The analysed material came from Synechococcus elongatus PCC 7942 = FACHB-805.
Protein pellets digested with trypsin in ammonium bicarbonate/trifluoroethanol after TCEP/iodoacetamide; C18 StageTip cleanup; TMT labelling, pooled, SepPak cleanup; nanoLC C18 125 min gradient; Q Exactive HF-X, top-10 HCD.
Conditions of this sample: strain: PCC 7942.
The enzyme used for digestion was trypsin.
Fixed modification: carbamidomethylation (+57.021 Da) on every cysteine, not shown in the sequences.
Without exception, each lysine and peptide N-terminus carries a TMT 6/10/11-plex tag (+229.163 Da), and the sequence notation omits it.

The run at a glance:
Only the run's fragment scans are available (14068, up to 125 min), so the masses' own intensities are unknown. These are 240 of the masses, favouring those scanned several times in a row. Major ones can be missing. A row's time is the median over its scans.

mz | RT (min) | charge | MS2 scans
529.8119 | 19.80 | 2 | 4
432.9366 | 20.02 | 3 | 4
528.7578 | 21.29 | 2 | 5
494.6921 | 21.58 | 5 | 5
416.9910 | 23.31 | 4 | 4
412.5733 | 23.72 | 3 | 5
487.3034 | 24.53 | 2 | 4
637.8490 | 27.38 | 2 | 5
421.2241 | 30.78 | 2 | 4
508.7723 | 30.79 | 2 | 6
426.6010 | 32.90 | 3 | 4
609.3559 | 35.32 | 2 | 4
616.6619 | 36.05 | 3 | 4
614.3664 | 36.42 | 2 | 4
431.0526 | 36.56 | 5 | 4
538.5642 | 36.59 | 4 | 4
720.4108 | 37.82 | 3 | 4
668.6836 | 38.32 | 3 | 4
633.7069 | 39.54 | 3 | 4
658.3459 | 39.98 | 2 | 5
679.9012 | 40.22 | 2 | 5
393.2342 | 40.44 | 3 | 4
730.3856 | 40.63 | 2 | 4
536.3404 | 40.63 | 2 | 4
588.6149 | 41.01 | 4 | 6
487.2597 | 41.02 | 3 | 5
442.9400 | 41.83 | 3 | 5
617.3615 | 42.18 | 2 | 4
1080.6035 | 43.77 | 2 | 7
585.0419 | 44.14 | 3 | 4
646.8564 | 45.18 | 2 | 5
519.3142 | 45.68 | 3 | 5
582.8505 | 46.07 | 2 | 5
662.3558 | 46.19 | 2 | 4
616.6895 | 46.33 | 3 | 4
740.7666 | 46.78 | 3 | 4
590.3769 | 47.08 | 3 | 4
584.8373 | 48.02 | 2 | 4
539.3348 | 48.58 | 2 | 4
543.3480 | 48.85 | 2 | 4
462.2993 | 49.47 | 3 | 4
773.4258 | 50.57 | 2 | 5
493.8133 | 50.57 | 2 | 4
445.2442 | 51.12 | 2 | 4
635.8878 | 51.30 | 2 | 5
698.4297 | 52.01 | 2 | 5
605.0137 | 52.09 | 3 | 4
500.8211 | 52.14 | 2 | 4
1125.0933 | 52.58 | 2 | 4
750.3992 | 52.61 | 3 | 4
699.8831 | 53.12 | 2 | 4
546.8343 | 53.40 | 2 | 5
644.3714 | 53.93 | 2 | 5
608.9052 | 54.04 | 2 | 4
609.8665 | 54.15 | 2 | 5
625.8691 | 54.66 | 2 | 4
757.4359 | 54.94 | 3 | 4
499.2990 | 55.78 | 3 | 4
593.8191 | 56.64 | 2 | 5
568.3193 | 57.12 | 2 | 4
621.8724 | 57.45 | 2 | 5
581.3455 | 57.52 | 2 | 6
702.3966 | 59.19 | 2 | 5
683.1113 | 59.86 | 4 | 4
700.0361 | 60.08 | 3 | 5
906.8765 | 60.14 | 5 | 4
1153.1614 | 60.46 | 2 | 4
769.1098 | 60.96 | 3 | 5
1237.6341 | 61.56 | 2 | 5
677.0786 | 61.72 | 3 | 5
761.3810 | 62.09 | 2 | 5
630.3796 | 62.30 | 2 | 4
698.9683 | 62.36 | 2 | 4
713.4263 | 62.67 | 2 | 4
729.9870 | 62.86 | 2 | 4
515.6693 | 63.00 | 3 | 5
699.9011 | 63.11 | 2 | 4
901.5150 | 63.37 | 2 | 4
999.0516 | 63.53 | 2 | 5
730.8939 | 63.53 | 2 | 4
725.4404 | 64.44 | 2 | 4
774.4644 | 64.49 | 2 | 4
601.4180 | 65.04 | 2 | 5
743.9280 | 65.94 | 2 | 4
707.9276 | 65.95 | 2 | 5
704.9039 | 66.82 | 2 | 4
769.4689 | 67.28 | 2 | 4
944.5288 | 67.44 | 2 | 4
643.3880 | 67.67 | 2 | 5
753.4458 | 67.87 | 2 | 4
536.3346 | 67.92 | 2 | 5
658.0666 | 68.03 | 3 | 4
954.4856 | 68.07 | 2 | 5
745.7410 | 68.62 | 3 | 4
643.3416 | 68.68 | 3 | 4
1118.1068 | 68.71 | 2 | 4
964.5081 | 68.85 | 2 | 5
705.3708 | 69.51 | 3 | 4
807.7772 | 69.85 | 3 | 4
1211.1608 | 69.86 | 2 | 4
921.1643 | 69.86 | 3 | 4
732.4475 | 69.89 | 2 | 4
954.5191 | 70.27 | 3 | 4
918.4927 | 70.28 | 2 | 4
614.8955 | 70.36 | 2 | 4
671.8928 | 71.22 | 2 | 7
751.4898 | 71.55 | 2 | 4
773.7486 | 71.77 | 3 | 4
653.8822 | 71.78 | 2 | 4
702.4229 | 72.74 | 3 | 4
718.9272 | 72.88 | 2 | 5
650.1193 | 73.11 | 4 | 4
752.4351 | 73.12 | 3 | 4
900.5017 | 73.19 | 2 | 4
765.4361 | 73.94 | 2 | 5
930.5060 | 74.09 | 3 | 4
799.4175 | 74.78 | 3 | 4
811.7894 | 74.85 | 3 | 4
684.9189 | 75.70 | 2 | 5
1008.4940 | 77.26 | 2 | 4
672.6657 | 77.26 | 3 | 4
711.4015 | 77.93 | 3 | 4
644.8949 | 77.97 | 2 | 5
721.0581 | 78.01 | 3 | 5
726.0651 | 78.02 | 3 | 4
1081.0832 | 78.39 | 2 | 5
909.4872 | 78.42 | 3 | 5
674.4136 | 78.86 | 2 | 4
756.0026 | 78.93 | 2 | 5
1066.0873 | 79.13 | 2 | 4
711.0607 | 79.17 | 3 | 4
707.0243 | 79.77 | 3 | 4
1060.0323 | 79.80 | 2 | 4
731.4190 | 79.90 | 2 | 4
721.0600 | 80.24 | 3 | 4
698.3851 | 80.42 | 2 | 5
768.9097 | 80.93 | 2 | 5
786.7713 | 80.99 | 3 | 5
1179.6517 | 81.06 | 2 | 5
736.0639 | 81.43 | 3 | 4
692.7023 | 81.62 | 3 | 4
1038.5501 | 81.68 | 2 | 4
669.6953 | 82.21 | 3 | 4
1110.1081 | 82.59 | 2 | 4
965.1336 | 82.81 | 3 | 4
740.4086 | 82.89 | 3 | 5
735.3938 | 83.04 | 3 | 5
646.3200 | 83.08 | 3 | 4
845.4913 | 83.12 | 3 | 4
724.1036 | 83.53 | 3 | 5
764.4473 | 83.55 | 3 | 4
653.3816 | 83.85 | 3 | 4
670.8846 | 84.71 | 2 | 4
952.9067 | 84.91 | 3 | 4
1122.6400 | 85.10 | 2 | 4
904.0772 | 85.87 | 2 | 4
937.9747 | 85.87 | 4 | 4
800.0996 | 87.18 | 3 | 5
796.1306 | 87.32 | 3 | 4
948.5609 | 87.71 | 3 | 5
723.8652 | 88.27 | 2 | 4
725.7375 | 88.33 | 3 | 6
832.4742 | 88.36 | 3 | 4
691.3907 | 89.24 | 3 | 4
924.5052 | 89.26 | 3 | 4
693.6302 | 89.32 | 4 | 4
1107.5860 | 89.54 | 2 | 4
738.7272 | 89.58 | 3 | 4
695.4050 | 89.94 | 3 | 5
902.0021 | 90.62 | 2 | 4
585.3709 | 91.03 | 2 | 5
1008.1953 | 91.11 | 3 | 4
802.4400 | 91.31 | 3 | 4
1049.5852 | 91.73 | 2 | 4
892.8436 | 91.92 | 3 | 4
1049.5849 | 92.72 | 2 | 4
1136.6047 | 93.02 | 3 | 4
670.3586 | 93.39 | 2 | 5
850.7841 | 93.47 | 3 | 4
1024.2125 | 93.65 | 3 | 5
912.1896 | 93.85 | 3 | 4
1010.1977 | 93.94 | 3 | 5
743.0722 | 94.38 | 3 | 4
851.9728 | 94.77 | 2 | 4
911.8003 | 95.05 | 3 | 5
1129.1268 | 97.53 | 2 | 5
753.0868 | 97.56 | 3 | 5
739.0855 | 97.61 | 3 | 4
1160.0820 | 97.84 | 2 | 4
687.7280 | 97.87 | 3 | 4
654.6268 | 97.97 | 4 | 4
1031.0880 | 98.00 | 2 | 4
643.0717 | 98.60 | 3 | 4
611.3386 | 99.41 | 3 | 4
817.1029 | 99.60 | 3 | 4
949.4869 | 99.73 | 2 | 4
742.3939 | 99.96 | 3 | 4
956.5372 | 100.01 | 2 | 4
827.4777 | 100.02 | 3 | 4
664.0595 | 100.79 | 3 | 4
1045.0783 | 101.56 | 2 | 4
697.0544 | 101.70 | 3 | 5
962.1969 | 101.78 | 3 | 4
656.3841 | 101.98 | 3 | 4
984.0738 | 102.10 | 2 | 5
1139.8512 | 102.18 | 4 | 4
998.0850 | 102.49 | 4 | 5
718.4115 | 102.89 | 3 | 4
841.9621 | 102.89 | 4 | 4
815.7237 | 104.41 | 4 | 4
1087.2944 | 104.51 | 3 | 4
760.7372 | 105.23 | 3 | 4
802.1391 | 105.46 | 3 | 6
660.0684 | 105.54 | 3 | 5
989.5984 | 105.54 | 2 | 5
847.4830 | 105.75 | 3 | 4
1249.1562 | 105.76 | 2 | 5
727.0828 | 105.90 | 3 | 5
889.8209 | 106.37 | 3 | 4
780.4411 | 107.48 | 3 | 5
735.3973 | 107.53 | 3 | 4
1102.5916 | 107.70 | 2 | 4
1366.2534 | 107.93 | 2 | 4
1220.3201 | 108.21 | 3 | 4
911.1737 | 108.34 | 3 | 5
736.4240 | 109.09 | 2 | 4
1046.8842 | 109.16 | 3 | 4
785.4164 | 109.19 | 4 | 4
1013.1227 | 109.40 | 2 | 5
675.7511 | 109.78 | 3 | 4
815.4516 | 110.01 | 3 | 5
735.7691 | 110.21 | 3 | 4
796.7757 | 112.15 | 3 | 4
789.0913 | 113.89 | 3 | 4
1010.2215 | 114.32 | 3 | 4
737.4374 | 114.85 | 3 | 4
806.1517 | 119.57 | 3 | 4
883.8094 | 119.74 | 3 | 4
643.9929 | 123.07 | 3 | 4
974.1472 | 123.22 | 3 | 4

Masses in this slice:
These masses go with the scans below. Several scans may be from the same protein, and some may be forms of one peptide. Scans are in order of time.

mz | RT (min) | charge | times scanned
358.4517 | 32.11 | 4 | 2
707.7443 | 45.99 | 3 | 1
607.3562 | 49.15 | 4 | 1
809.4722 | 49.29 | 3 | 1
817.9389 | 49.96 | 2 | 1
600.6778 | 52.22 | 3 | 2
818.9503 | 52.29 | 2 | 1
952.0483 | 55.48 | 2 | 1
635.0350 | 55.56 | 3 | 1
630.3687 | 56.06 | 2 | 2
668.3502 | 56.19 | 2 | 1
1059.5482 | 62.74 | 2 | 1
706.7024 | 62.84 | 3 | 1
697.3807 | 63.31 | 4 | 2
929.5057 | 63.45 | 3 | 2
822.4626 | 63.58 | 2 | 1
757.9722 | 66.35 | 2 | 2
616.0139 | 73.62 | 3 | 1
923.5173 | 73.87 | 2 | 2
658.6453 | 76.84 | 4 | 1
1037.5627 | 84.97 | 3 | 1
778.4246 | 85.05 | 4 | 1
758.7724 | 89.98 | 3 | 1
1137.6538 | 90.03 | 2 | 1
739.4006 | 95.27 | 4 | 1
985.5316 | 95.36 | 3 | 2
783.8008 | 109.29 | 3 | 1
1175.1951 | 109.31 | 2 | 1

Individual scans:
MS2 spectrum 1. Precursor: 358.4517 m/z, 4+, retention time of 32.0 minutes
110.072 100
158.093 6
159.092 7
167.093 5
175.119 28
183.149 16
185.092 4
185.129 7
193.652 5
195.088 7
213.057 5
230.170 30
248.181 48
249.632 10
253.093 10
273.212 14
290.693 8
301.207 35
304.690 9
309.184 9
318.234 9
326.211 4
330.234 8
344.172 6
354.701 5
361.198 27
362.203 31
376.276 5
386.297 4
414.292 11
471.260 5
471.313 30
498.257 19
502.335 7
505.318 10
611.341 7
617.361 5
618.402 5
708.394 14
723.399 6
Explained peaks: {"y1 +R": 175.119, "y2 +W": 361.198, "y3 +H": 498.257, "y3^2+": 249.632, "y4 +L": 611.341, "y5 +P": 708.394, "y5^2+": 354.701, "b1 +A": 301.207, "b2 +I": 414.292, "b3 +G": 471.313, "b4^2+ +H": 304.690, "b5 +D": 723.399, "b5^2+": 362.203, "y1-NH3": 158.093, "y2-NH3": 344.172, "a1": 273.212, "a2": 386.297, "int GH-CO": 167.093, "int GH": 195.088, "int HD": 253.093, "imm H": 110.072, "imm W": 159.092, "tag ion": 230.170}
Likeliest peptide: AIGHDPLHWR 99%

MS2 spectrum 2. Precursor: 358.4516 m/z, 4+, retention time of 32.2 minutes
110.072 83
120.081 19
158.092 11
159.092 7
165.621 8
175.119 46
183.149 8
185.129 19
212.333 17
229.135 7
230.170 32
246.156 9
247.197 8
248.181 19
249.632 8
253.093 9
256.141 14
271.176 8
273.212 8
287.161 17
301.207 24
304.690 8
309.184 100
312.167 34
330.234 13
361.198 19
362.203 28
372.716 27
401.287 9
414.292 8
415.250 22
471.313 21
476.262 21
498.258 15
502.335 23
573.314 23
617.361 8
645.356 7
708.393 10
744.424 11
The same precursor as scan 1 and at about the same time. The peaks in common include that scan's b3, b4^2+, b5^2+, y1, y2, y3, y3^2+ and y5.
Explained peaks: {"y1 +R": 175.119, "y2 +W": 361.198, "y3 +H": 498.258, "y3^2+": 249.632, "y5 +PL": 708.393, "b1 +A": 301.207, "b2 +I": 414.292, "b3 +G": 471.313, "b4^2+ +H": 304.690, "b5^2+ +D": 362.203, "y1-NH3": 158.092, "a1": 273.212, "imm H": 110.072, "imm W": 159.092, "tag ion": 230.170}
Likeliest peptide: AIGHDPLHWR 99%

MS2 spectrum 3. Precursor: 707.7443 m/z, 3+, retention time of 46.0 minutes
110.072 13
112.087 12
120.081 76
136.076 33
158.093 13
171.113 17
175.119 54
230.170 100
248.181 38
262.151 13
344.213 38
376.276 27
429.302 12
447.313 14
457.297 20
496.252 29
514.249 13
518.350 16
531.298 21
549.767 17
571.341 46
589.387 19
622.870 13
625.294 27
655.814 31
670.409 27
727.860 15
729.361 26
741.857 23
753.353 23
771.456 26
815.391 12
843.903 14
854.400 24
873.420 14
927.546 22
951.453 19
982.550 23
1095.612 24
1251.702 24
Explained peaks: {"y1 +R": 175.119, "y9": 1095.612, "y11 +GV": 1251.702, "b1 +N": 344.213, "b2 +I": 457.297, "b3 +N": 571.341, "b4 +V": 670.409, "b5 +T": 771.456, "b7 +VG": 927.546, "y1-NH3": 158.093, "a2": 429.302, "imm R-NH3": 112.087, "imm F": 120.081, "tag ion": 230.170}
Likeliest peptide: NINVTVGVSGTGGGFKR 99%

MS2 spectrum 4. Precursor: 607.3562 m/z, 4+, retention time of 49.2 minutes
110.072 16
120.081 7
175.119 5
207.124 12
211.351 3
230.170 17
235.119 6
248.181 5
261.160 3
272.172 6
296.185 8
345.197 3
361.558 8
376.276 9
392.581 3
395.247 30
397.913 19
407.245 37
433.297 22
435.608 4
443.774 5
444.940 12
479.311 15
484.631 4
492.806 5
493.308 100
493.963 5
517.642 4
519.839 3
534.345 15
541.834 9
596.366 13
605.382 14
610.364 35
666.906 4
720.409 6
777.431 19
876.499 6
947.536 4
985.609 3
Explained peaks: {"y1 +K": 376.276, "y2 +G": 433.297, "y3 +T": 534.345, "y4 +A": 605.382, "y5 +D": 720.409, "y6 +G": 777.431, "y7 +V": 876.499, "y8 +A": 947.536, "b1 +D": 345.197, "b3^2+ +SK": 395.247, "b4^2+ +P": 443.774, "b5 +V": 985.609, "b5^2+": 493.308, "b6^2+ +P": 541.834, "b7^2+ +H": 610.364, "b7^3+": 407.245, "b8^2+ +L": 666.906, "b8^3+": 444.940, "b9^3+ +F": 493.963, "b10^3+ +A": 517.642, "int PH-CO": 207.124, "int PH": 235.119, "int LF": 261.160, "imm H": 110.072, "imm F": 120.081, "tag ion": 230.170}
Likeliest peptide: DSKPVPHLFAVGDATGK 99%

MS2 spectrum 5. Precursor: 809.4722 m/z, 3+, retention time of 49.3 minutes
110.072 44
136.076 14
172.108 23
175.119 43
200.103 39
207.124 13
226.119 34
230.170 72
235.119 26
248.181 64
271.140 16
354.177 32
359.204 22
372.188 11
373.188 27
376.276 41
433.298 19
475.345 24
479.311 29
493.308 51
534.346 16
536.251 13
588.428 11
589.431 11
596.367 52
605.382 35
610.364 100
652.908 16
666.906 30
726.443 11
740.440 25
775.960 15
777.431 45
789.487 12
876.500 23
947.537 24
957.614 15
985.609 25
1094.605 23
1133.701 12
Same neutral mass as scan 4, in a different charge state and at about the same time. Recurring here: that scan's b8^2+, y1, y2, y3, y4, y6, y7 and y8.
Explained peaks: {"y1 +K": 376.276, "y2 +G": 433.298, "y3 +T": 534.346, "y4 +A": 605.382, "y6 +GD": 777.431, "y7 +V": 876.500, "y8 +A": 947.537, "y9 +F": 1094.605, "b3 +DSK": 789.487, "b5 +PV": 985.609, "b5^2+": 493.308, "b7^2+ +PH": 610.364, "b8^2+ +L": 666.906, "b9^2+ +F": 740.440, "b10^2+ +A": 775.960, "a5": 957.614, "int PH-CO": 207.124, "int PH": 235.119, "imm H": 110.072, "tag ion": 230.170}
Likeliest peptide: DSKPVPHLFAVGDATGK 99%

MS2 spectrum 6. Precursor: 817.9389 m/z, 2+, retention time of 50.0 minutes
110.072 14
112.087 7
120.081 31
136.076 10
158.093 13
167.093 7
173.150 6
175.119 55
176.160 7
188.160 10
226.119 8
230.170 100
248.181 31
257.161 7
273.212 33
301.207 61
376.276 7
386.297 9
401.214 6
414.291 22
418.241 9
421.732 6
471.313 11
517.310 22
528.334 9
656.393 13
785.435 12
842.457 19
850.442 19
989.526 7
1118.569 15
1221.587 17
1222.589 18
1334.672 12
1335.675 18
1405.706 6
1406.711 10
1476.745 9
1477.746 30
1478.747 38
Explained peaks: {"y1 +R": 175.119, "y4 +GSV": 418.241, "y5 +V": 517.310, "y8 +GFE": 850.442, "y12": 1221.587, "y13 +L": 1334.672, "b1 +A": 301.207, "b2 +L": 414.291, "b3 +G": 471.313, "b4 +G": 528.334, "b5 +Q": 656.393, "b6 +E": 785.435, "b7 +G": 842.457, "b8 +F": 989.526, "b9 +E": 1118.569, "y1-NH3": 158.093, "y2-NH3": 257.161, "y4-NH3": 401.214, "a1": 273.212, "a2": 386.297, "imm R-NH3": 112.087, "imm F": 120.081, "tag ion": 230.170, "y12 isotope": 1222.589, "y13 isotope": 1335.675}
Likeliest peptide: ALGGQEGFEVGSVR 99%

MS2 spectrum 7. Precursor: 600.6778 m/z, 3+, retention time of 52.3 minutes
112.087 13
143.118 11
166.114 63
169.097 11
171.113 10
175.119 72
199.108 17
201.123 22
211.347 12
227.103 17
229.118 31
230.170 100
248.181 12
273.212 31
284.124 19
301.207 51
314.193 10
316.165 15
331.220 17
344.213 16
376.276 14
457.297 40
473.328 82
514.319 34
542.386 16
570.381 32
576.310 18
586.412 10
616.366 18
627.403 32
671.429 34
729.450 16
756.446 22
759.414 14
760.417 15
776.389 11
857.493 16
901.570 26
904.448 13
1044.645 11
Explained peaks: {"y1 +R": 175.119, "y2 +R": 331.220, "y2^2+": 166.114, "b1 +N": 344.213, "b2 +L": 457.297, "b3 +G": 514.319, "b4 +L": 627.403, "b5 +E": 756.446, "b6 +T": 857.493, "y2-NH3": 314.193, "imm R-NH3": 112.087, "tag ion": 230.170}
Likeliest peptide: NLGLETVAVEVDRR 99%
Further peaks fit a co-eluting peptide: GIGLTPEGAAESVTNR (3+), giving b4 570.381, y5 576.310, b5 671.429, y7 776.389, y9 904.448

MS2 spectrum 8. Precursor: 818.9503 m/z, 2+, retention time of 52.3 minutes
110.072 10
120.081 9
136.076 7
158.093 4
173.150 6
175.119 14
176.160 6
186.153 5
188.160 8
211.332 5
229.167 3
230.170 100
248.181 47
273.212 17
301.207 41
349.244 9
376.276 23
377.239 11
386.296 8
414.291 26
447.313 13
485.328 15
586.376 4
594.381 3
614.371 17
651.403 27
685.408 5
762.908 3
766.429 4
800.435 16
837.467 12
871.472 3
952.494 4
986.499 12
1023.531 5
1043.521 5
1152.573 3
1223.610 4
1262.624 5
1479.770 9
Explained peaks: {"y1 +K": 376.276, "y2 +A": 447.313, "y3 +F": 594.381, "y4 +G": 651.403, "y5 +D": 766.429, "y6 +A": 837.467, "y7 +D": 952.494, "y8 +A": 1023.531, "y9 +E": 1152.573, "y10 +A": 1223.610, "b1 +A": 301.207, "b2 +L": 414.291, "b3 +A": 485.328, "b4 +E": 614.371, "b5 +A": 685.408, "b6 +D": 800.435, "b7 +A": 871.472, "b8 +D": 986.499, "b9 +G": 1043.521, "a1": 273.212, "a2": 386.296, "a4": 586.376, "imm F": 120.081, "tag ion": 230.170}
Likeliest peptide: ALAEADADGFAK 99%

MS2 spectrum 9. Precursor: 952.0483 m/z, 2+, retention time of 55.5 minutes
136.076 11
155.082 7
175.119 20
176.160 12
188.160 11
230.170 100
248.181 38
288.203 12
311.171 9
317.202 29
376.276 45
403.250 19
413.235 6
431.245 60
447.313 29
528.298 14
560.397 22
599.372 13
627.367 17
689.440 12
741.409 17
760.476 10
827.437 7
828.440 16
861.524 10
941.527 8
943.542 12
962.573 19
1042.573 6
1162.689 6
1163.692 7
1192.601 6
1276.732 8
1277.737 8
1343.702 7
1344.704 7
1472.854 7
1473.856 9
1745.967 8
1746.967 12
Explained peaks: {"y1 +K": 376.276, "y2 +A": 447.313, "y3 +L": 560.397, "y4 +E": 689.440, "y5 +A": 760.476, "y6 +T": 861.524, "y7 +T": 962.573, "y9 +SI": 1162.689, "y10 +N": 1276.732, "y12 +PV": 1472.854, "b1 +S": 317.202, "b2 +N": 431.245, "b3 +P": 528.298, "b4 +V": 627.367, "b5 +N": 741.409, "b6 +S": 828.440, "b7 +I": 941.527, "b8 +T": 1042.573, "b11 +TAE": 1343.702, "b2-H2O": 413.235, "a2": 403.250, "a4": 599.372, "parent-NH3^2+": 943.542, "int NPV": 311.171, "tag ion": 230.170, "y9 isotope": 1163.692, "y10 isotope": 1277.737, "b11 isotope": 1344.704, "y12 isotope": 1473.856}
Likeliest peptide: SNPVNSITTAELAK 99%

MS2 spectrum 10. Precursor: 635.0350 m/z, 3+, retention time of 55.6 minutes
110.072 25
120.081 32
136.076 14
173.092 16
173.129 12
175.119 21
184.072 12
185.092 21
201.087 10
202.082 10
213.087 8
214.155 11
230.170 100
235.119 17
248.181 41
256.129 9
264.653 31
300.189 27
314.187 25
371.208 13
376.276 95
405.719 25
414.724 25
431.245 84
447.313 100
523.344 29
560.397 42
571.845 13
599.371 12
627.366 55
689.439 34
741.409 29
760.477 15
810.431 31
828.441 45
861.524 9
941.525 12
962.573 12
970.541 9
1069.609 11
The same neutral mass as scan 9, at another charge and at about the same time. The peaks in common include scan 9's b7, y1, y2, y3, y4, y5, y6 and y7.
Explained peaks: {"y1 +K": 376.276, "y2 +A": 447.313, "y3 +L": 560.397, "y4 +E": 689.439, "y5 +A": 760.477, "y6 +T": 861.524, "y7 +T": 962.573, "b2 +SN": 431.245, "b4 +PV": 627.366, "b5 +N": 741.409, "b6 +S": 828.441, "b7 +I": 941.525, "b6-H2O": 810.431, "a4": 599.371, "int TA": 173.092, "int NS-H2O": 184.072, "int AE": 201.087, "int NS": 202.082, "tag ion": 230.170}
Likeliest peptide: SNPVNSITTAELAK 99%

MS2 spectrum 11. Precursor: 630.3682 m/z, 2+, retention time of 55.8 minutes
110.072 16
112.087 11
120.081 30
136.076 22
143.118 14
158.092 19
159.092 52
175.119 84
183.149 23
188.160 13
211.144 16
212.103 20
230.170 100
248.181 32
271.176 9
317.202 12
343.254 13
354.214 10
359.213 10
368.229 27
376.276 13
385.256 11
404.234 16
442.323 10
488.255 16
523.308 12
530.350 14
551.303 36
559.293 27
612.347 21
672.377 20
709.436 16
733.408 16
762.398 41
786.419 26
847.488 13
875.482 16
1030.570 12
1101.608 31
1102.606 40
Explained peaks: {"y1 +R": 175.119, "y3 +PL": 385.256, "y6 +PNL": 709.436, "b1 +S": 317.202, "b2 +S": 404.234, "b3 +F": 551.303, "b5 +PN": 762.398, "b6 +L": 875.482, "y1-NH3": 158.092, "y2-NH3": 271.176, "y3-NH3": 368.229, "a3": 523.308, "a6": 847.488, "imm R-NH3": 112.087, "imm F": 120.081, "tag ion": 230.170}
Likeliest peptide: SSFPNLPLR 99%

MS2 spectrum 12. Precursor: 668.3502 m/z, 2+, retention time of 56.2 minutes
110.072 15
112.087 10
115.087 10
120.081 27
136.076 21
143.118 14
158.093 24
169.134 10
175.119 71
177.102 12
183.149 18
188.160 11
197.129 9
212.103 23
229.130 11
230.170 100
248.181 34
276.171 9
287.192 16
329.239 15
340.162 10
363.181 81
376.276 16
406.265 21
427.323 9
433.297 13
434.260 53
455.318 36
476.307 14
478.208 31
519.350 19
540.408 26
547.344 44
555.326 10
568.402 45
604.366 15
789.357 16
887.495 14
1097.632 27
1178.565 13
Explained peaks: {"y1 +R": 175.119, "y3 +GM": 363.181, "y4 +D": 478.208, "y7 +PVD": 789.357, "b1 +G": 287.192, "b2 +F": 434.260, "b3 +I": 547.344, "y1-NH3": 158.093, "a2": 406.265, "a3": 519.350, "int PV-CO": 169.134, "int PV": 197.129, "imm R-NH3": 112.087, "imm F": 120.081, "tag ion": 230.170}
Likeliest peptide: GFIPVDDGMR 99%

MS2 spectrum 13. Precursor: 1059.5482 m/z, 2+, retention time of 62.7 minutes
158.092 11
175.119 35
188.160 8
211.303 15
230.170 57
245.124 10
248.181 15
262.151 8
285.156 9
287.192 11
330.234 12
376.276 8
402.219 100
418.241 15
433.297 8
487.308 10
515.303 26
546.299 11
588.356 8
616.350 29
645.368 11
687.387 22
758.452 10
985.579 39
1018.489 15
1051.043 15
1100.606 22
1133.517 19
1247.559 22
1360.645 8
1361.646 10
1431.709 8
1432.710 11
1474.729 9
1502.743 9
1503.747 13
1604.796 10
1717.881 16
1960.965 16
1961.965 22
Explained peaks: {"y1 +R": 175.119, "y2 +S": 262.151, "y4 +GV": 418.241, "y5 +Q": 546.299, "y6 +V": 645.368, "y7 +L": 758.452, "y9 +NI": 985.579, "y10 +D": 1100.606, "y13 +SED": 1431.709, "y14 +A": 1502.743, "b1 +G": 287.192, "b2 +D": 402.219, "b3 +L": 515.303, "b4 +T": 616.350, "b5 +A": 687.387, "b8 +SED": 1018.489, "b9 +D": 1133.517, "b10 +N": 1247.559, "b11 +I": 1360.645, "y1-NH3": 158.092, "y2-NH3": 245.124, "a3": 487.308, "a4": 588.356, "parent-NH3^2+": 1051.043, "int VQG": 285.156, "tag ion": 230.170, "b11 isotope": 1361.646, "y13 isotope": 1432.710, "y14 isotope": 1503.747}
Likeliest peptide: GDLTASEDDNILVQGVSR 99%

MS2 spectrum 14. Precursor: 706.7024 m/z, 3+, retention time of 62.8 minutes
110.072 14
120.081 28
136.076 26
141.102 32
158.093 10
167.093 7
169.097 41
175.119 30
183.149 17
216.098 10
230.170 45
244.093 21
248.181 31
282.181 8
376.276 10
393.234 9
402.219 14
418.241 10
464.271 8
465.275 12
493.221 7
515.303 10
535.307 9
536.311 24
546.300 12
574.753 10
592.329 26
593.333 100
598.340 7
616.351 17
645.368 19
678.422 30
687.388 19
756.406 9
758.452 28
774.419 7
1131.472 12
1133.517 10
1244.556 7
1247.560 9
The same neutral mass as scan 13, at another charge and at about the same time. The peaks in common include scan 13's b5, b9, b10, y1, y4, y5, y6 and y7.
Explained peaks: {"y1 +R": 175.119, "y4 +GVS": 418.241, "y5 +Q": 546.300, "y6 +V": 645.368, "y7 +L": 758.452, "b2 +GD": 402.219, "b3 +L": 515.303, "b4 +T": 616.351, "b5 +A": 687.388, "b6 +S": 774.419, "b9 +EDD": 1133.517, "b10 +N": 1247.560, "y1-NH3": 158.093, "b4-H2O": 598.340, "b6-H2O": 756.406, "tag ion": 230.170}
Likeliest peptide: GDLTASEDDNILVQGVSR 99%

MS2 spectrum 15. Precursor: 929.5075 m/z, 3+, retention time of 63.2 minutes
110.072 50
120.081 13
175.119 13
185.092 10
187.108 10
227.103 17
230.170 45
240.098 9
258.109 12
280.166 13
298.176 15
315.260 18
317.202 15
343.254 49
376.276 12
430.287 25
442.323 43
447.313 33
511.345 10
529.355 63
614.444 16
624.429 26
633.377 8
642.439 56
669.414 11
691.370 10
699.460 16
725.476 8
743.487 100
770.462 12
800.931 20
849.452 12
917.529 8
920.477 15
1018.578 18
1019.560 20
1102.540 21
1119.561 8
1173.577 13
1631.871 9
Explained peaks: {"y1 +K": 376.276, "y2 +A": 447.313, "y4 +AD": 633.377, "y6 +SE": 849.452, "y8 +GL": 1019.560, "y14": 1631.871, "b1 +S": 317.202, "b2 +I": 430.287, "b5 +PAA": 669.414, "b6 +T": 770.462, "b7 +F": 917.529, "b8 +T": 1018.578, "b11^2+ +HPE": 691.370, "int ADA": 258.109, "imm H": 110.072, "imm F": 120.081, "tag ion": 230.170}
Likeliest peptide: SIPAATFTHPEISSVGLSEADAK 99%

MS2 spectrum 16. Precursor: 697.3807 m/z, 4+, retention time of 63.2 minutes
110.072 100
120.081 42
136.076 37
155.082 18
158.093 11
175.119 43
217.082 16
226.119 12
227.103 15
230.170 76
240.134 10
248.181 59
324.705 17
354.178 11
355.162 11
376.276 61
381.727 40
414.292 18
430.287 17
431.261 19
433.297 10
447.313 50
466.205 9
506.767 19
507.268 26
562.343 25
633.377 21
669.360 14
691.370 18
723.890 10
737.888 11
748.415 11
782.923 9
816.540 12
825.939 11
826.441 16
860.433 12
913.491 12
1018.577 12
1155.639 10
The same neutral mass as scan 15, in a different charge state and at about the same time. The peaks in common include scan 15's b2, b8, b11^2+, y1, y2 and y4.
Explained peaks: {"y1 +K": 376.276, "y2 +A": 447.313, "y3 +D": 562.343, "y4 +A": 633.377, "b2 +SI": 430.287, "b8": 1018.577, "b9 +H": 1155.639, "b11^2+ +PE": 691.370, "b14-H2O^2+": 825.939, "int PAA": 240.134, "imm H": 110.072, "imm F": 120.081, "tag ion": 230.170, "b14-H2O^2+ isotope": 826.441}
Likeliest peptide: SIPAATFTHPEISSVGLSEADAK 90%

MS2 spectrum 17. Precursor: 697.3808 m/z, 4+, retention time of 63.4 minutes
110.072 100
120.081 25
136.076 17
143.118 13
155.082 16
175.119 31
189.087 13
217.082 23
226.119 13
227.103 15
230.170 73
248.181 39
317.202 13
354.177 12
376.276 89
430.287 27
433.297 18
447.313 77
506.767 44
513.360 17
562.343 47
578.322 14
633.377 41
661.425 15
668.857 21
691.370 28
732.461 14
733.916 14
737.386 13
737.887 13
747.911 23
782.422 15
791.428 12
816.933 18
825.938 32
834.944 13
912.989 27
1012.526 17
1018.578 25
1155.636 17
Same precursor as scan 16 and at about the same time. Shared peaks include that scan's b2, b8, b9, b11^2+, y1, y2, y3 and y4.
Explained peaks: {"y1 +K": 376.276, "y2 +A": 447.313, "y3 +D": 562.343, "y4 +A": 633.377, "b1 +S": 317.202, "b2 +I": 430.287, "b8": 1018.578, "b9 +H": 1155.636, "b9^2+": 578.322, "b11^2+ +PE": 691.370, "b12^2+ +I": 747.911, "b13^2+ +S": 791.428, "b14^2+ +S": 834.944, "b16^2+ +VG": 912.989, "b13-H2O^2+": 782.422, "b14-H2O^2+": 825.938, "int SE-CO": 189.087, "int SE": 217.082, "int PE": 227.103, "imm H": 110.072, "imm F": 120.081, "tag ion": 230.170}
Likeliest peptide: SIPAATFTHPEISSVGLSEADAK 99%

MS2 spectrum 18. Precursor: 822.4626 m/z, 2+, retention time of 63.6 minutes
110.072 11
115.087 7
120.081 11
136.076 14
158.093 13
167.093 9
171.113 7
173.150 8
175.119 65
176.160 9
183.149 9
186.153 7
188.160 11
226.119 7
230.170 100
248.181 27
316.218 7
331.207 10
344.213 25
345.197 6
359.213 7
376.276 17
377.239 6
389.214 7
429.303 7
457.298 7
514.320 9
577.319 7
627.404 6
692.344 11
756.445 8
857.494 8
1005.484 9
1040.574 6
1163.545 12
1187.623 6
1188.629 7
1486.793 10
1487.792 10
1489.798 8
Against scan 7, this peptide measures about 156.10 Da lighter. The peaks in common include that scan's b1, b2, b3, b4, b5, b6 and y1.
Explained peaks: {"y1 +R": 175.119, "y3 +VD": 389.214, "y11": 1187.623, "b1 +N": 344.213, "b2 +L": 457.298, "b3 +G": 514.320, "b4 +L": 627.404, "b5 +E": 756.445, "b6 +T": 857.494, "y1-NH3": 158.093, "a1": 316.218, "a2": 429.303, "tag ion": 230.170, "y11 isotope": 1188.629}
Likeliest peptide: NLGLETVAVEVDR 99%

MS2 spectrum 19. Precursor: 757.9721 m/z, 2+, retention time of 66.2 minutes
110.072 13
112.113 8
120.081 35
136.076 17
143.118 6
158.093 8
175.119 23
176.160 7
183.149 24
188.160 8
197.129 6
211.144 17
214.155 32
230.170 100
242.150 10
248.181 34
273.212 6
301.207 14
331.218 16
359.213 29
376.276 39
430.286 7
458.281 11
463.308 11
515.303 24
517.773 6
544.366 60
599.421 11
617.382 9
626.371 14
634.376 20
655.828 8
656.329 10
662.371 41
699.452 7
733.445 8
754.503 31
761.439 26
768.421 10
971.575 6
Explained peaks: {"y1 +K": 376.276, "y3 +PA": 544.366, "y5 +PL": 754.503, "b1 +E": 359.213, "b2 +V": 458.281, "b3 +G": 515.303, "b4 +F": 662.371, "b5 +V": 761.439, "b7 +PL": 971.575, "a1": 331.218, "a2": 430.286, "a4": 634.376, "a5": 733.445, "int PL-CO": 183.149, "int VP": 197.129, "int PL": 211.144, "imm F": 120.081, "tag ion": 230.170}
Likeliest peptide: EVGFVPLPAK 99%

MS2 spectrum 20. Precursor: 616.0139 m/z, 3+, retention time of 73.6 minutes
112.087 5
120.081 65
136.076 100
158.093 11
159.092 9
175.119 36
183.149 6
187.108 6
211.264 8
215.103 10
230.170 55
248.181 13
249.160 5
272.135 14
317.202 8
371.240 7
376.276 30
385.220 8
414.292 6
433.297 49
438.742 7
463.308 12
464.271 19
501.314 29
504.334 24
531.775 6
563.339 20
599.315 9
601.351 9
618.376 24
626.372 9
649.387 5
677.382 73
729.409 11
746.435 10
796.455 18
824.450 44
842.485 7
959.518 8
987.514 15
Explained peaks: {"y1 +K": 376.276, "y2 +G": 433.297, "y3 +A": 504.334, "y4 +N": 618.376, "y5 +Q": 746.435, "b1 +S": 317.202, "b2 +F": 464.271, "b3 +V": 563.339, "b4 +N": 677.382, "b5 +F": 824.450, "b6 +Y": 987.514, "y4-NH3": 601.351, "y5-NH3": 729.409, "a4": 649.387, "a5": 796.455, "a6": 959.518, "imm F": 120.081, "imm Y": 136.076, "tag ion": 230.170}
Likeliest peptide: SFVNFYLQNAGK 99%

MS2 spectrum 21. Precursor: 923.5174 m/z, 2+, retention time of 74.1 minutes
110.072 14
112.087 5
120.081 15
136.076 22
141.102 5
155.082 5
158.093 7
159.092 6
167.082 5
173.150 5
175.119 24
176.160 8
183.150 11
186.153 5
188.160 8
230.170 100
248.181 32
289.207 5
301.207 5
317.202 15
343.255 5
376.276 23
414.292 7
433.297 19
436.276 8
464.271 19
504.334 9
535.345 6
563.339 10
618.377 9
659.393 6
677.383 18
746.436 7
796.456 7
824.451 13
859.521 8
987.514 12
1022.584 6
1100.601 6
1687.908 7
Same neutral mass as scan 20, at another charge and at about the same time. Shared peaks include that scan's b4, b5, b6, y1, y2, y3, y4 and y5.
Explained peaks: {"y1 +K": 376.276, "y2 +G": 433.297, "y3 +A": 504.334, "y4 +N": 618.377, "y5 +Q": 746.436, "y6 +L": 859.521, "y7 +Y": 1022.584, "b1 +S": 317.202, "b2 +F": 464.271, "b3 +V": 563.339, "b4 +N": 677.383, "b5 +F": 824.451, "b6 +Y": 987.514, "b7 +L": 1100.601, "a1": 289.207, "a2": 436.276, "a3": 535.345, "a5": 796.456, "imm F": 120.081, "imm Y": 136.076, "tag ion": 230.170}
Likeliest peptide: SFVNFYLQNAGK 99%

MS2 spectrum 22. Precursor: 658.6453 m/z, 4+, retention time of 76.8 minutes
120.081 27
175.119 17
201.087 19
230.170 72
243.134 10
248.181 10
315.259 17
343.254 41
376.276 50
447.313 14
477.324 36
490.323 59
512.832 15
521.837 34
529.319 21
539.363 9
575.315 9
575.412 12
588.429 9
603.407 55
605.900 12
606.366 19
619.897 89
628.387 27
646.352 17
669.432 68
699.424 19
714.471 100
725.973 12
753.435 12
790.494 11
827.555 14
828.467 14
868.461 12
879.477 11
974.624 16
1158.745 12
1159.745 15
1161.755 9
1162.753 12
Explained peaks: {"y1 +K": 376.276, "y2 +T": 477.324, "y3 +E": 606.366, "y4 +F": 753.435, "y5 +D": 868.461, "b6^2+": 521.837, "b8^2+ +PV": 619.897, "b9^2+ +V": 669.432, "b10^2+ +I": 725.973, "b11^2+ +E": 790.494, "b6-H2O^2+": 512.832, "imm F": 120.081, "tag ion": 230.170}
Likeliest peptide: KITPGSPVVIELADFETK 98%
Further peaks fit a co-eluting peptide: EAVVAEAEADIATEVAR (3+), giving y1 175.119, b3 529.319, y5 575.315, b4 628.387, y6 646.352, b5 699.424, b6 828.467

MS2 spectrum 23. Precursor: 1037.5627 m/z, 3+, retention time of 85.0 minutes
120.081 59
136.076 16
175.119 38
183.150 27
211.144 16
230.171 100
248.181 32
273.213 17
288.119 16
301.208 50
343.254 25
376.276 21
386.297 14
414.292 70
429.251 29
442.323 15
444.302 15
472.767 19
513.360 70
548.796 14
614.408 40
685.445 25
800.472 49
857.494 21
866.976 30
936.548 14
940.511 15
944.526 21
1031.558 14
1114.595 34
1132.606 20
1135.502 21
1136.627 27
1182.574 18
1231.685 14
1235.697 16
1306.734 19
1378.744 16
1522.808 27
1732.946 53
Explained peaks: {"y1 +R": 175.119, "y5": 936.548, "y7 +AE": 1136.627, "y8 +V": 1235.697, "y9 +A": 1306.734, "y11 +SE": 1522.808, "y13 +PI": 1732.946, "y13^2+": 866.976, "y14^2+ +F": 940.511, "b1 +A": 301.208, "b2 +L": 414.292, "b3 +V": 513.360, "b4 +T": 614.408, "b5 +A": 685.445, "b6 +D": 800.472, "b7 +G": 857.494, "b8 +S": 944.526, "b9 +S": 1031.558, "b10 +T": 1132.606, "b11 +V": 1231.685, "b12 +F": 1378.744, "b10-H2O": 1114.595, "a1": 273.213, "a2": 386.297, "int PI-CO": 183.150, "int PI": 211.144, "int TAD": 288.119, "imm F": 120.081, "tag ion": 230.171}
Likeliest peptide: ALVTADGSSTVFPISEAVAEEFQKR 99%

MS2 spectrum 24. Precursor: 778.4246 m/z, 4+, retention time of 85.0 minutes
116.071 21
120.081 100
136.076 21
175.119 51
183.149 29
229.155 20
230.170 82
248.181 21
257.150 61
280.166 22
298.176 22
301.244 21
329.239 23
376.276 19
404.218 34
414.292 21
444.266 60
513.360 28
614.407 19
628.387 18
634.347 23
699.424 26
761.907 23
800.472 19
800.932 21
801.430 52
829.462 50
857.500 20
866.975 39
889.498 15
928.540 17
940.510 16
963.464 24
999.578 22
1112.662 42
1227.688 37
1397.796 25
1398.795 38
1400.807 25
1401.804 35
The same neutral mass as scan 23, at another charge and at about the same time. Shared peaks include scan 23's b2, b3, b4, b6, b7, y1, y13^2+ and y14^2+.
Explained peaks: {"y1 +R": 175.119, "y11^2+": 761.907, "y13^2+ +PI": 866.975, "y14^2+ +F": 940.510, "b2 +AL": 414.292, "b3 +V": 513.360, "b4 +T": 614.407, "b6 +AD": 800.472, "b7 +G": 857.500, "int PIS-H2O": 280.166, "int PIS": 298.176, "imm F": 120.081, "tag ion": 230.170}
Likeliest peptide: ALVTADGSSTVFPISEAVAEEFQKR 90%

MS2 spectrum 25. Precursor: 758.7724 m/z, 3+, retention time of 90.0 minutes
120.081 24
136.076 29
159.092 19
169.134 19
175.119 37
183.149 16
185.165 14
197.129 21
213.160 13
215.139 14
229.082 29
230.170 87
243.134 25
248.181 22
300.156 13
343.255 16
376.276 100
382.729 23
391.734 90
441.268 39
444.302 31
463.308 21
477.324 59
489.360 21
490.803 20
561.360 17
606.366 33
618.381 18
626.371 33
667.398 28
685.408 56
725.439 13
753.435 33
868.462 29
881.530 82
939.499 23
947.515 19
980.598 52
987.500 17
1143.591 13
Relative to scan 22, the neutral mass is about 357.26 Da lighter. Shared peaks include that scan's y1, y2, y3, y4 and y5.
Explained peaks: {"y1 +K": 376.276, "y2 +T": 477.324, "y3 +E": 606.366, "y4 +F": 753.435, "y5 +D": 868.462, "y6 +A": 939.499, "b1 +I": 343.255, "b2 +T": 444.302, "b5 +PGS": 685.408, "b7 +PV": 881.530, "b8 +V": 980.598, "b5-H2O": 667.398, "int PV-CO": 169.134, "int VI-CO": 185.165, "int PV": 197.129, "int VI": 213.160, "int IE-CO": 215.139, "int IE": 243.134, "int LAD": 300.156, "int VVIE": 441.268, "imm F": 120.081, "tag ion": 230.170}
Likeliest peptide: ITPGSPVVIELADFETK 99%
Further peaks fit a co-eluting peptide: FALGSQNLAGVWQELQQR (3+), giving y1 175.119, b3 561.360, b4 618.381, b7 947.515, y7 987.500, y9 1143.591

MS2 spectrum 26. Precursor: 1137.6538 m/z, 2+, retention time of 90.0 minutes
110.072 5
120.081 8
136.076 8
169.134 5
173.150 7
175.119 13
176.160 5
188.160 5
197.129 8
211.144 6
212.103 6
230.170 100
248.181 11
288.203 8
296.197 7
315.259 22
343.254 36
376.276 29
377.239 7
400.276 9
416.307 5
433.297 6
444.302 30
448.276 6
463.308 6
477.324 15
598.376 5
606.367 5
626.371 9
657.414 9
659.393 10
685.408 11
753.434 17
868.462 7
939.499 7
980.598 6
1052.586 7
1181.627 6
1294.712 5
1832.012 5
Same neutral mass as scan 25, in a different charge state and at about the same time. Shared peaks include scan 25's b5, b8, y1, y2, y3, y4, y5 and y6.
Explained peaks: {"y1 +K": 376.276, "y2 +T": 477.324, "y3 +E": 606.367, "y4 +F": 753.434, "y5 +D": 868.462, "y6 +A": 939.499, "y7 +L": 1052.586, "y8 +E": 1181.627, "y9 +I": 1294.712, "b1 +I": 343.254, "b2 +T": 444.302, "b4 +PG": 598.376, "b5 +S": 685.408, "b8 +PVV": 980.598, "a1": 315.259, "a2": 416.307, "a5": 657.414, "int PV-CO": 169.134, "int PV": 197.129, "int PVV": 296.197, "imm F": 120.081, "tag ion": 230.170}
Likeliest peptide: ITPGSPVVIELADFETK 99%

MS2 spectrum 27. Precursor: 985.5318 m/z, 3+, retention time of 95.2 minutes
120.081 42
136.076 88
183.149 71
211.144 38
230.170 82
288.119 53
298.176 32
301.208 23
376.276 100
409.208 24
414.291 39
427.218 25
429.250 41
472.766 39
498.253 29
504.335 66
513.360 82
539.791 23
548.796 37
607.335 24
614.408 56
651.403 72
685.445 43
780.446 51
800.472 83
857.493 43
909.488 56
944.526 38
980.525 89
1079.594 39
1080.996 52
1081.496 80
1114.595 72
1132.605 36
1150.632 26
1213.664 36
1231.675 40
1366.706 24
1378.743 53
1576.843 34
Relative to scan 23, the neutral mass is about 156.09 Da lighter. Recurring here: scan 23's b4, b5, b6, b7, b8, b10, b11 and b12. Moved by the same mass: that scan's y5 to 780.446 (y4 here), y7 to 980.525 (y6 here), y8 to 1079.594 (y7 here), y9 to 1150.632 (y8 here), y11 to 1366.706 (y10 here).
Explained peaks: {"y1 +K": 376.276, "y2 +Q": 504.335, "y3 +F": 651.403, "y4 +E": 780.446, "y5 +E": 909.488, "y6 +A": 980.525, "y7 +V": 1079.594, "y8 +A": 1150.632, "y10 +SE": 1366.706, "y12 +PI": 1576.843, "b1 +A": 301.208, "b2 +L": 414.291, "b3 +V": 513.360, "b4 +T": 614.408, "b5 +A": 685.445, "b6 +D": 800.472, "b7 +G": 857.493, "b8 +S": 944.526, "b10 +ST": 1132.605, "b11 +V": 1231.675, "b12 +F": 1378.743, "b10-H2O": 1114.595, "b11-H2O": 1213.664, "int PI-CO": 183.149, "int PI": 211.144, "int TAD": 288.119, "int PIS": 298.176, "int PISE": 427.218, "int PISEA": 498.253, "imm F": 120.081, "tag ion": 230.170}
Likeliest peptide: ALVTADGSSTVFPISEAVAEEFQK 99%

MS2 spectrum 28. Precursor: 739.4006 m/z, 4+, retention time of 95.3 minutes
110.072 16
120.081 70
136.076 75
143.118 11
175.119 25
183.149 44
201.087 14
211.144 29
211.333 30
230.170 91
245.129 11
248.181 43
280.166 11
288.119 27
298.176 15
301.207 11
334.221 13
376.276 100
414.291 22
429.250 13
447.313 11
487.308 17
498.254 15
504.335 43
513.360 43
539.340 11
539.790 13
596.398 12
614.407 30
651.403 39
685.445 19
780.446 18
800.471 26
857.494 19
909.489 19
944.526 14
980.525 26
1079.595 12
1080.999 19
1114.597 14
Same neutral mass as scan 27, at another charge and at about the same time. The peaks in common include that scan's b8, y1, y2, y3, y4, y5, y6 and y7.
Explained peaks: {"y1 +K": 376.276, "y2 +Q": 504.335, "y3 +F": 651.403, "y4 +E": 780.446, "y5 +E": 909.489, "y6 +A": 980.525, "y7 +V": 1079.595, "b1 +A": 301.207, "b2 +L": 414.291, "b3 +V": 513.360, "b4 +T": 614.407, "b5 +A": 685.445, "b6 +D": 800.471, "b7 +G": 857.494, "b8 +S": 944.526, "y2-NH3": 487.308, "b4-H2O": 596.398, "b10-H2O": 1114.597, "int PI-CO": 183.149, "int EA": 201.087, "int PI": 211.144, "int FP": 245.129, "int PIS-H2O": 280.166, "int TAD": 288.119, "int PIS": 298.176, "int PISEA": 498.254, "imm F": 120.081, "tag ion": 230.170}
Likeliest peptide: ALVTADGSSTVFPISEAVAEEFQK 99%

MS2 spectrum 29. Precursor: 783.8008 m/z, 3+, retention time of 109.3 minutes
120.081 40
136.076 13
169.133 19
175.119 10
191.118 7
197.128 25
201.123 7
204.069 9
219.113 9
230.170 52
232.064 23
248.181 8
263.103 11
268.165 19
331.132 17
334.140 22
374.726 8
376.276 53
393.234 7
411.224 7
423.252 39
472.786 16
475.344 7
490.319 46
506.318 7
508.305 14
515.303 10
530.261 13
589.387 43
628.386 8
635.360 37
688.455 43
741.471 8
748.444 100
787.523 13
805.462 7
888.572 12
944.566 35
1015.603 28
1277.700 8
Explained peaks: {"y1 +K": 376.276, "y2 +N": 490.319, "y3 +V": 589.387, "y4 +V": 688.455, "y5 +V": 787.523, "y6 +T": 888.572, "b1 +Y": 393.234, "b2 +I": 506.318, "b3 +E": 635.360, "b4 +L": 748.444, "b6 +PV": 944.566, "b7 +A": 1015.603, "b9 +FD": 1277.700, "int PV-CO": 169.133, "int AF-CO": 191.118, "int PV": 197.128, "int TV": 201.123, "int AF": 219.113, "int FD": 263.103, "int PVA": 268.165, "int AFD": 334.140, "int PVAFD": 530.261, "imm F": 120.081, "imm Y": 136.076, "tag ion": 230.170}
Likeliest peptide: YIELPVAFDALTVVVNK 99%

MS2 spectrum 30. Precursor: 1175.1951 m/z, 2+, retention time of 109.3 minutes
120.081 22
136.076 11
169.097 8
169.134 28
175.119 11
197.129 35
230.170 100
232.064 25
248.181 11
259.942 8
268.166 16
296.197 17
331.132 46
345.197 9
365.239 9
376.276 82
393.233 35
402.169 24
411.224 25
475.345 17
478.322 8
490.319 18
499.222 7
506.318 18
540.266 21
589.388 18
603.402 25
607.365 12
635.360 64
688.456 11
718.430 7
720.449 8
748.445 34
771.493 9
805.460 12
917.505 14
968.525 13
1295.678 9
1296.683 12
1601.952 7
Same neutral mass as scan 29, in a different charge state and at about the same time. The peaks in common include that scan's b1, b2, b3, b4, y1, y2, y3 and y4.
Explained peaks: {"y1 +K": 376.276, "y2 +N": 490.319, "y3 +V": 589.388, "y4 +V": 688.456, "y13": 1601.952, "b1 +Y": 393.233, "b2 +I": 506.318, "b3 +E": 635.360, "b4 +L": 748.445, "a1": 365.239, "a2": 478.322, "a3": 607.365, "a4": 720.449, "int PV-CO": 169.134, "int PV": 197.129, "int PVA": 268.166, "imm F": 120.081, "imm Y": 136.076, "tag ion": 230.170}
Likeliest peptide: YIELPVAFDALTVVVNK 99%

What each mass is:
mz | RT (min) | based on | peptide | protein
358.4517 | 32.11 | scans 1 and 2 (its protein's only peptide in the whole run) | AIGHDPLHWR | dTDP-4-dehydrorhamnose reductase (Q31LE0) (rests on one peptide)
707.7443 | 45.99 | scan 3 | NINVTVGVSGTGGGFKR | sphX
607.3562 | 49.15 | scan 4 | DSKPVPHLFAVGDATGK | Dihydrolipoyl dehydrogenase (Q31NZ1)
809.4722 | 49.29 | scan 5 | DSKPVPHLFAVGDATGK | Dihydrolipoyl dehydrogenase (Q31NZ1)
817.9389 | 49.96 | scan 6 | ALGGQEGFEVGSVR | Dihydrolipoyl dehydrogenase (Q31NZ1)
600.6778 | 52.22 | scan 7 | NLGLETVAVEVDRR | Dihydrolipoyl dehydrogenase (Q31NZ1)
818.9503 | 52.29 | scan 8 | ALAEADADGFAK | Dihydrolipoyl dehydrogenase (Q31NZ1)
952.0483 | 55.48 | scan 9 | SNPVNSITTAELAK | sphX
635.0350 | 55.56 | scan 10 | SNPVNSITTAELAK | sphX
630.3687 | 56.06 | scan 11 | SSFPNLPLR | sphX
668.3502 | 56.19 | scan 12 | GFIPVDDGMR | Dihydrolipoyl dehydrogenase (Q31NZ1)
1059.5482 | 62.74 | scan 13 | GDLTASEDDNILVQGVSR | sphX
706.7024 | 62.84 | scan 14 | GDLTASEDDNILVQGVSR | sphX
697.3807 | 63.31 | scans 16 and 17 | SIPAATFTHPEISSVGLSEADAK | Dihydrolipoyl dehydrogenase (Q31NZ1)
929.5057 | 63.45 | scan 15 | SIPAATFTHPEISSVGLSEADAK | Dihydrolipoyl dehydrogenase (Q31NZ1)
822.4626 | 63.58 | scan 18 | NLGLETVAVEVDR | Dihydrolipoyl dehydrogenase (Q31NZ1)
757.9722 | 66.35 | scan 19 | EVGFVPLPAK | sphX
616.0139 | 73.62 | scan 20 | SFVNFYLQNAGK | sphX
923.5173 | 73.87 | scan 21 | SFVNFYLQNAGK | sphX
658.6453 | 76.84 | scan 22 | KITPGSPVVIELADFETK | Dihydrolipoyl dehydrogenase (Q31NZ1)
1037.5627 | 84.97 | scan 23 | ALVTADGSSTVFPISEAVAEEFQKR | sphX
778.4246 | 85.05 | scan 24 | ALVTADGSSTVFPISEAVAEEFQKR | sphX
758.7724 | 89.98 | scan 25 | ITPGSPVVIELADFETK | Dihydrolipoyl dehydrogenase (Q31NZ1)
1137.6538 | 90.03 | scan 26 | ITPGSPVVIELADFETK | Dihydrolipoyl dehydrogenase (Q31NZ1)
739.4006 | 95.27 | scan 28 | ALVTADGSSTVFPISEAVAEEFQK | sphX
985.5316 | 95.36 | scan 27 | ALVTADGSSTVFPISEAVAEEFQK | sphX
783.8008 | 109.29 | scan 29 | YIELPVAFDALTVVVNK | sphX
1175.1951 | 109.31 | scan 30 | YIELPVAFDALTVVVNK | sphX

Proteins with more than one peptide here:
- Scans 3, 9, 10, 11, 13, 14, 19, 20, 21, 23, 24, 27, 28, 29 and 30: 9 peptides of Protein SphX (sphX, P39665). These scans cover residues 35-59, 62-78, 108-138, 156-164, 190-207, 275-286 and 290-299 of its 337 residues.
- Scans 4, 5, 6, 7, 8, 12, 15, 16, 17, 18, 22, 25 and 26: 9 peptides of Dihydrolipoyl dehydrogenase (Synpcc7942_1198, Q31NZ1). These scans cover residues 245-262, 285-308, 312-328, 357-393 and 402-413 of its 479 residues.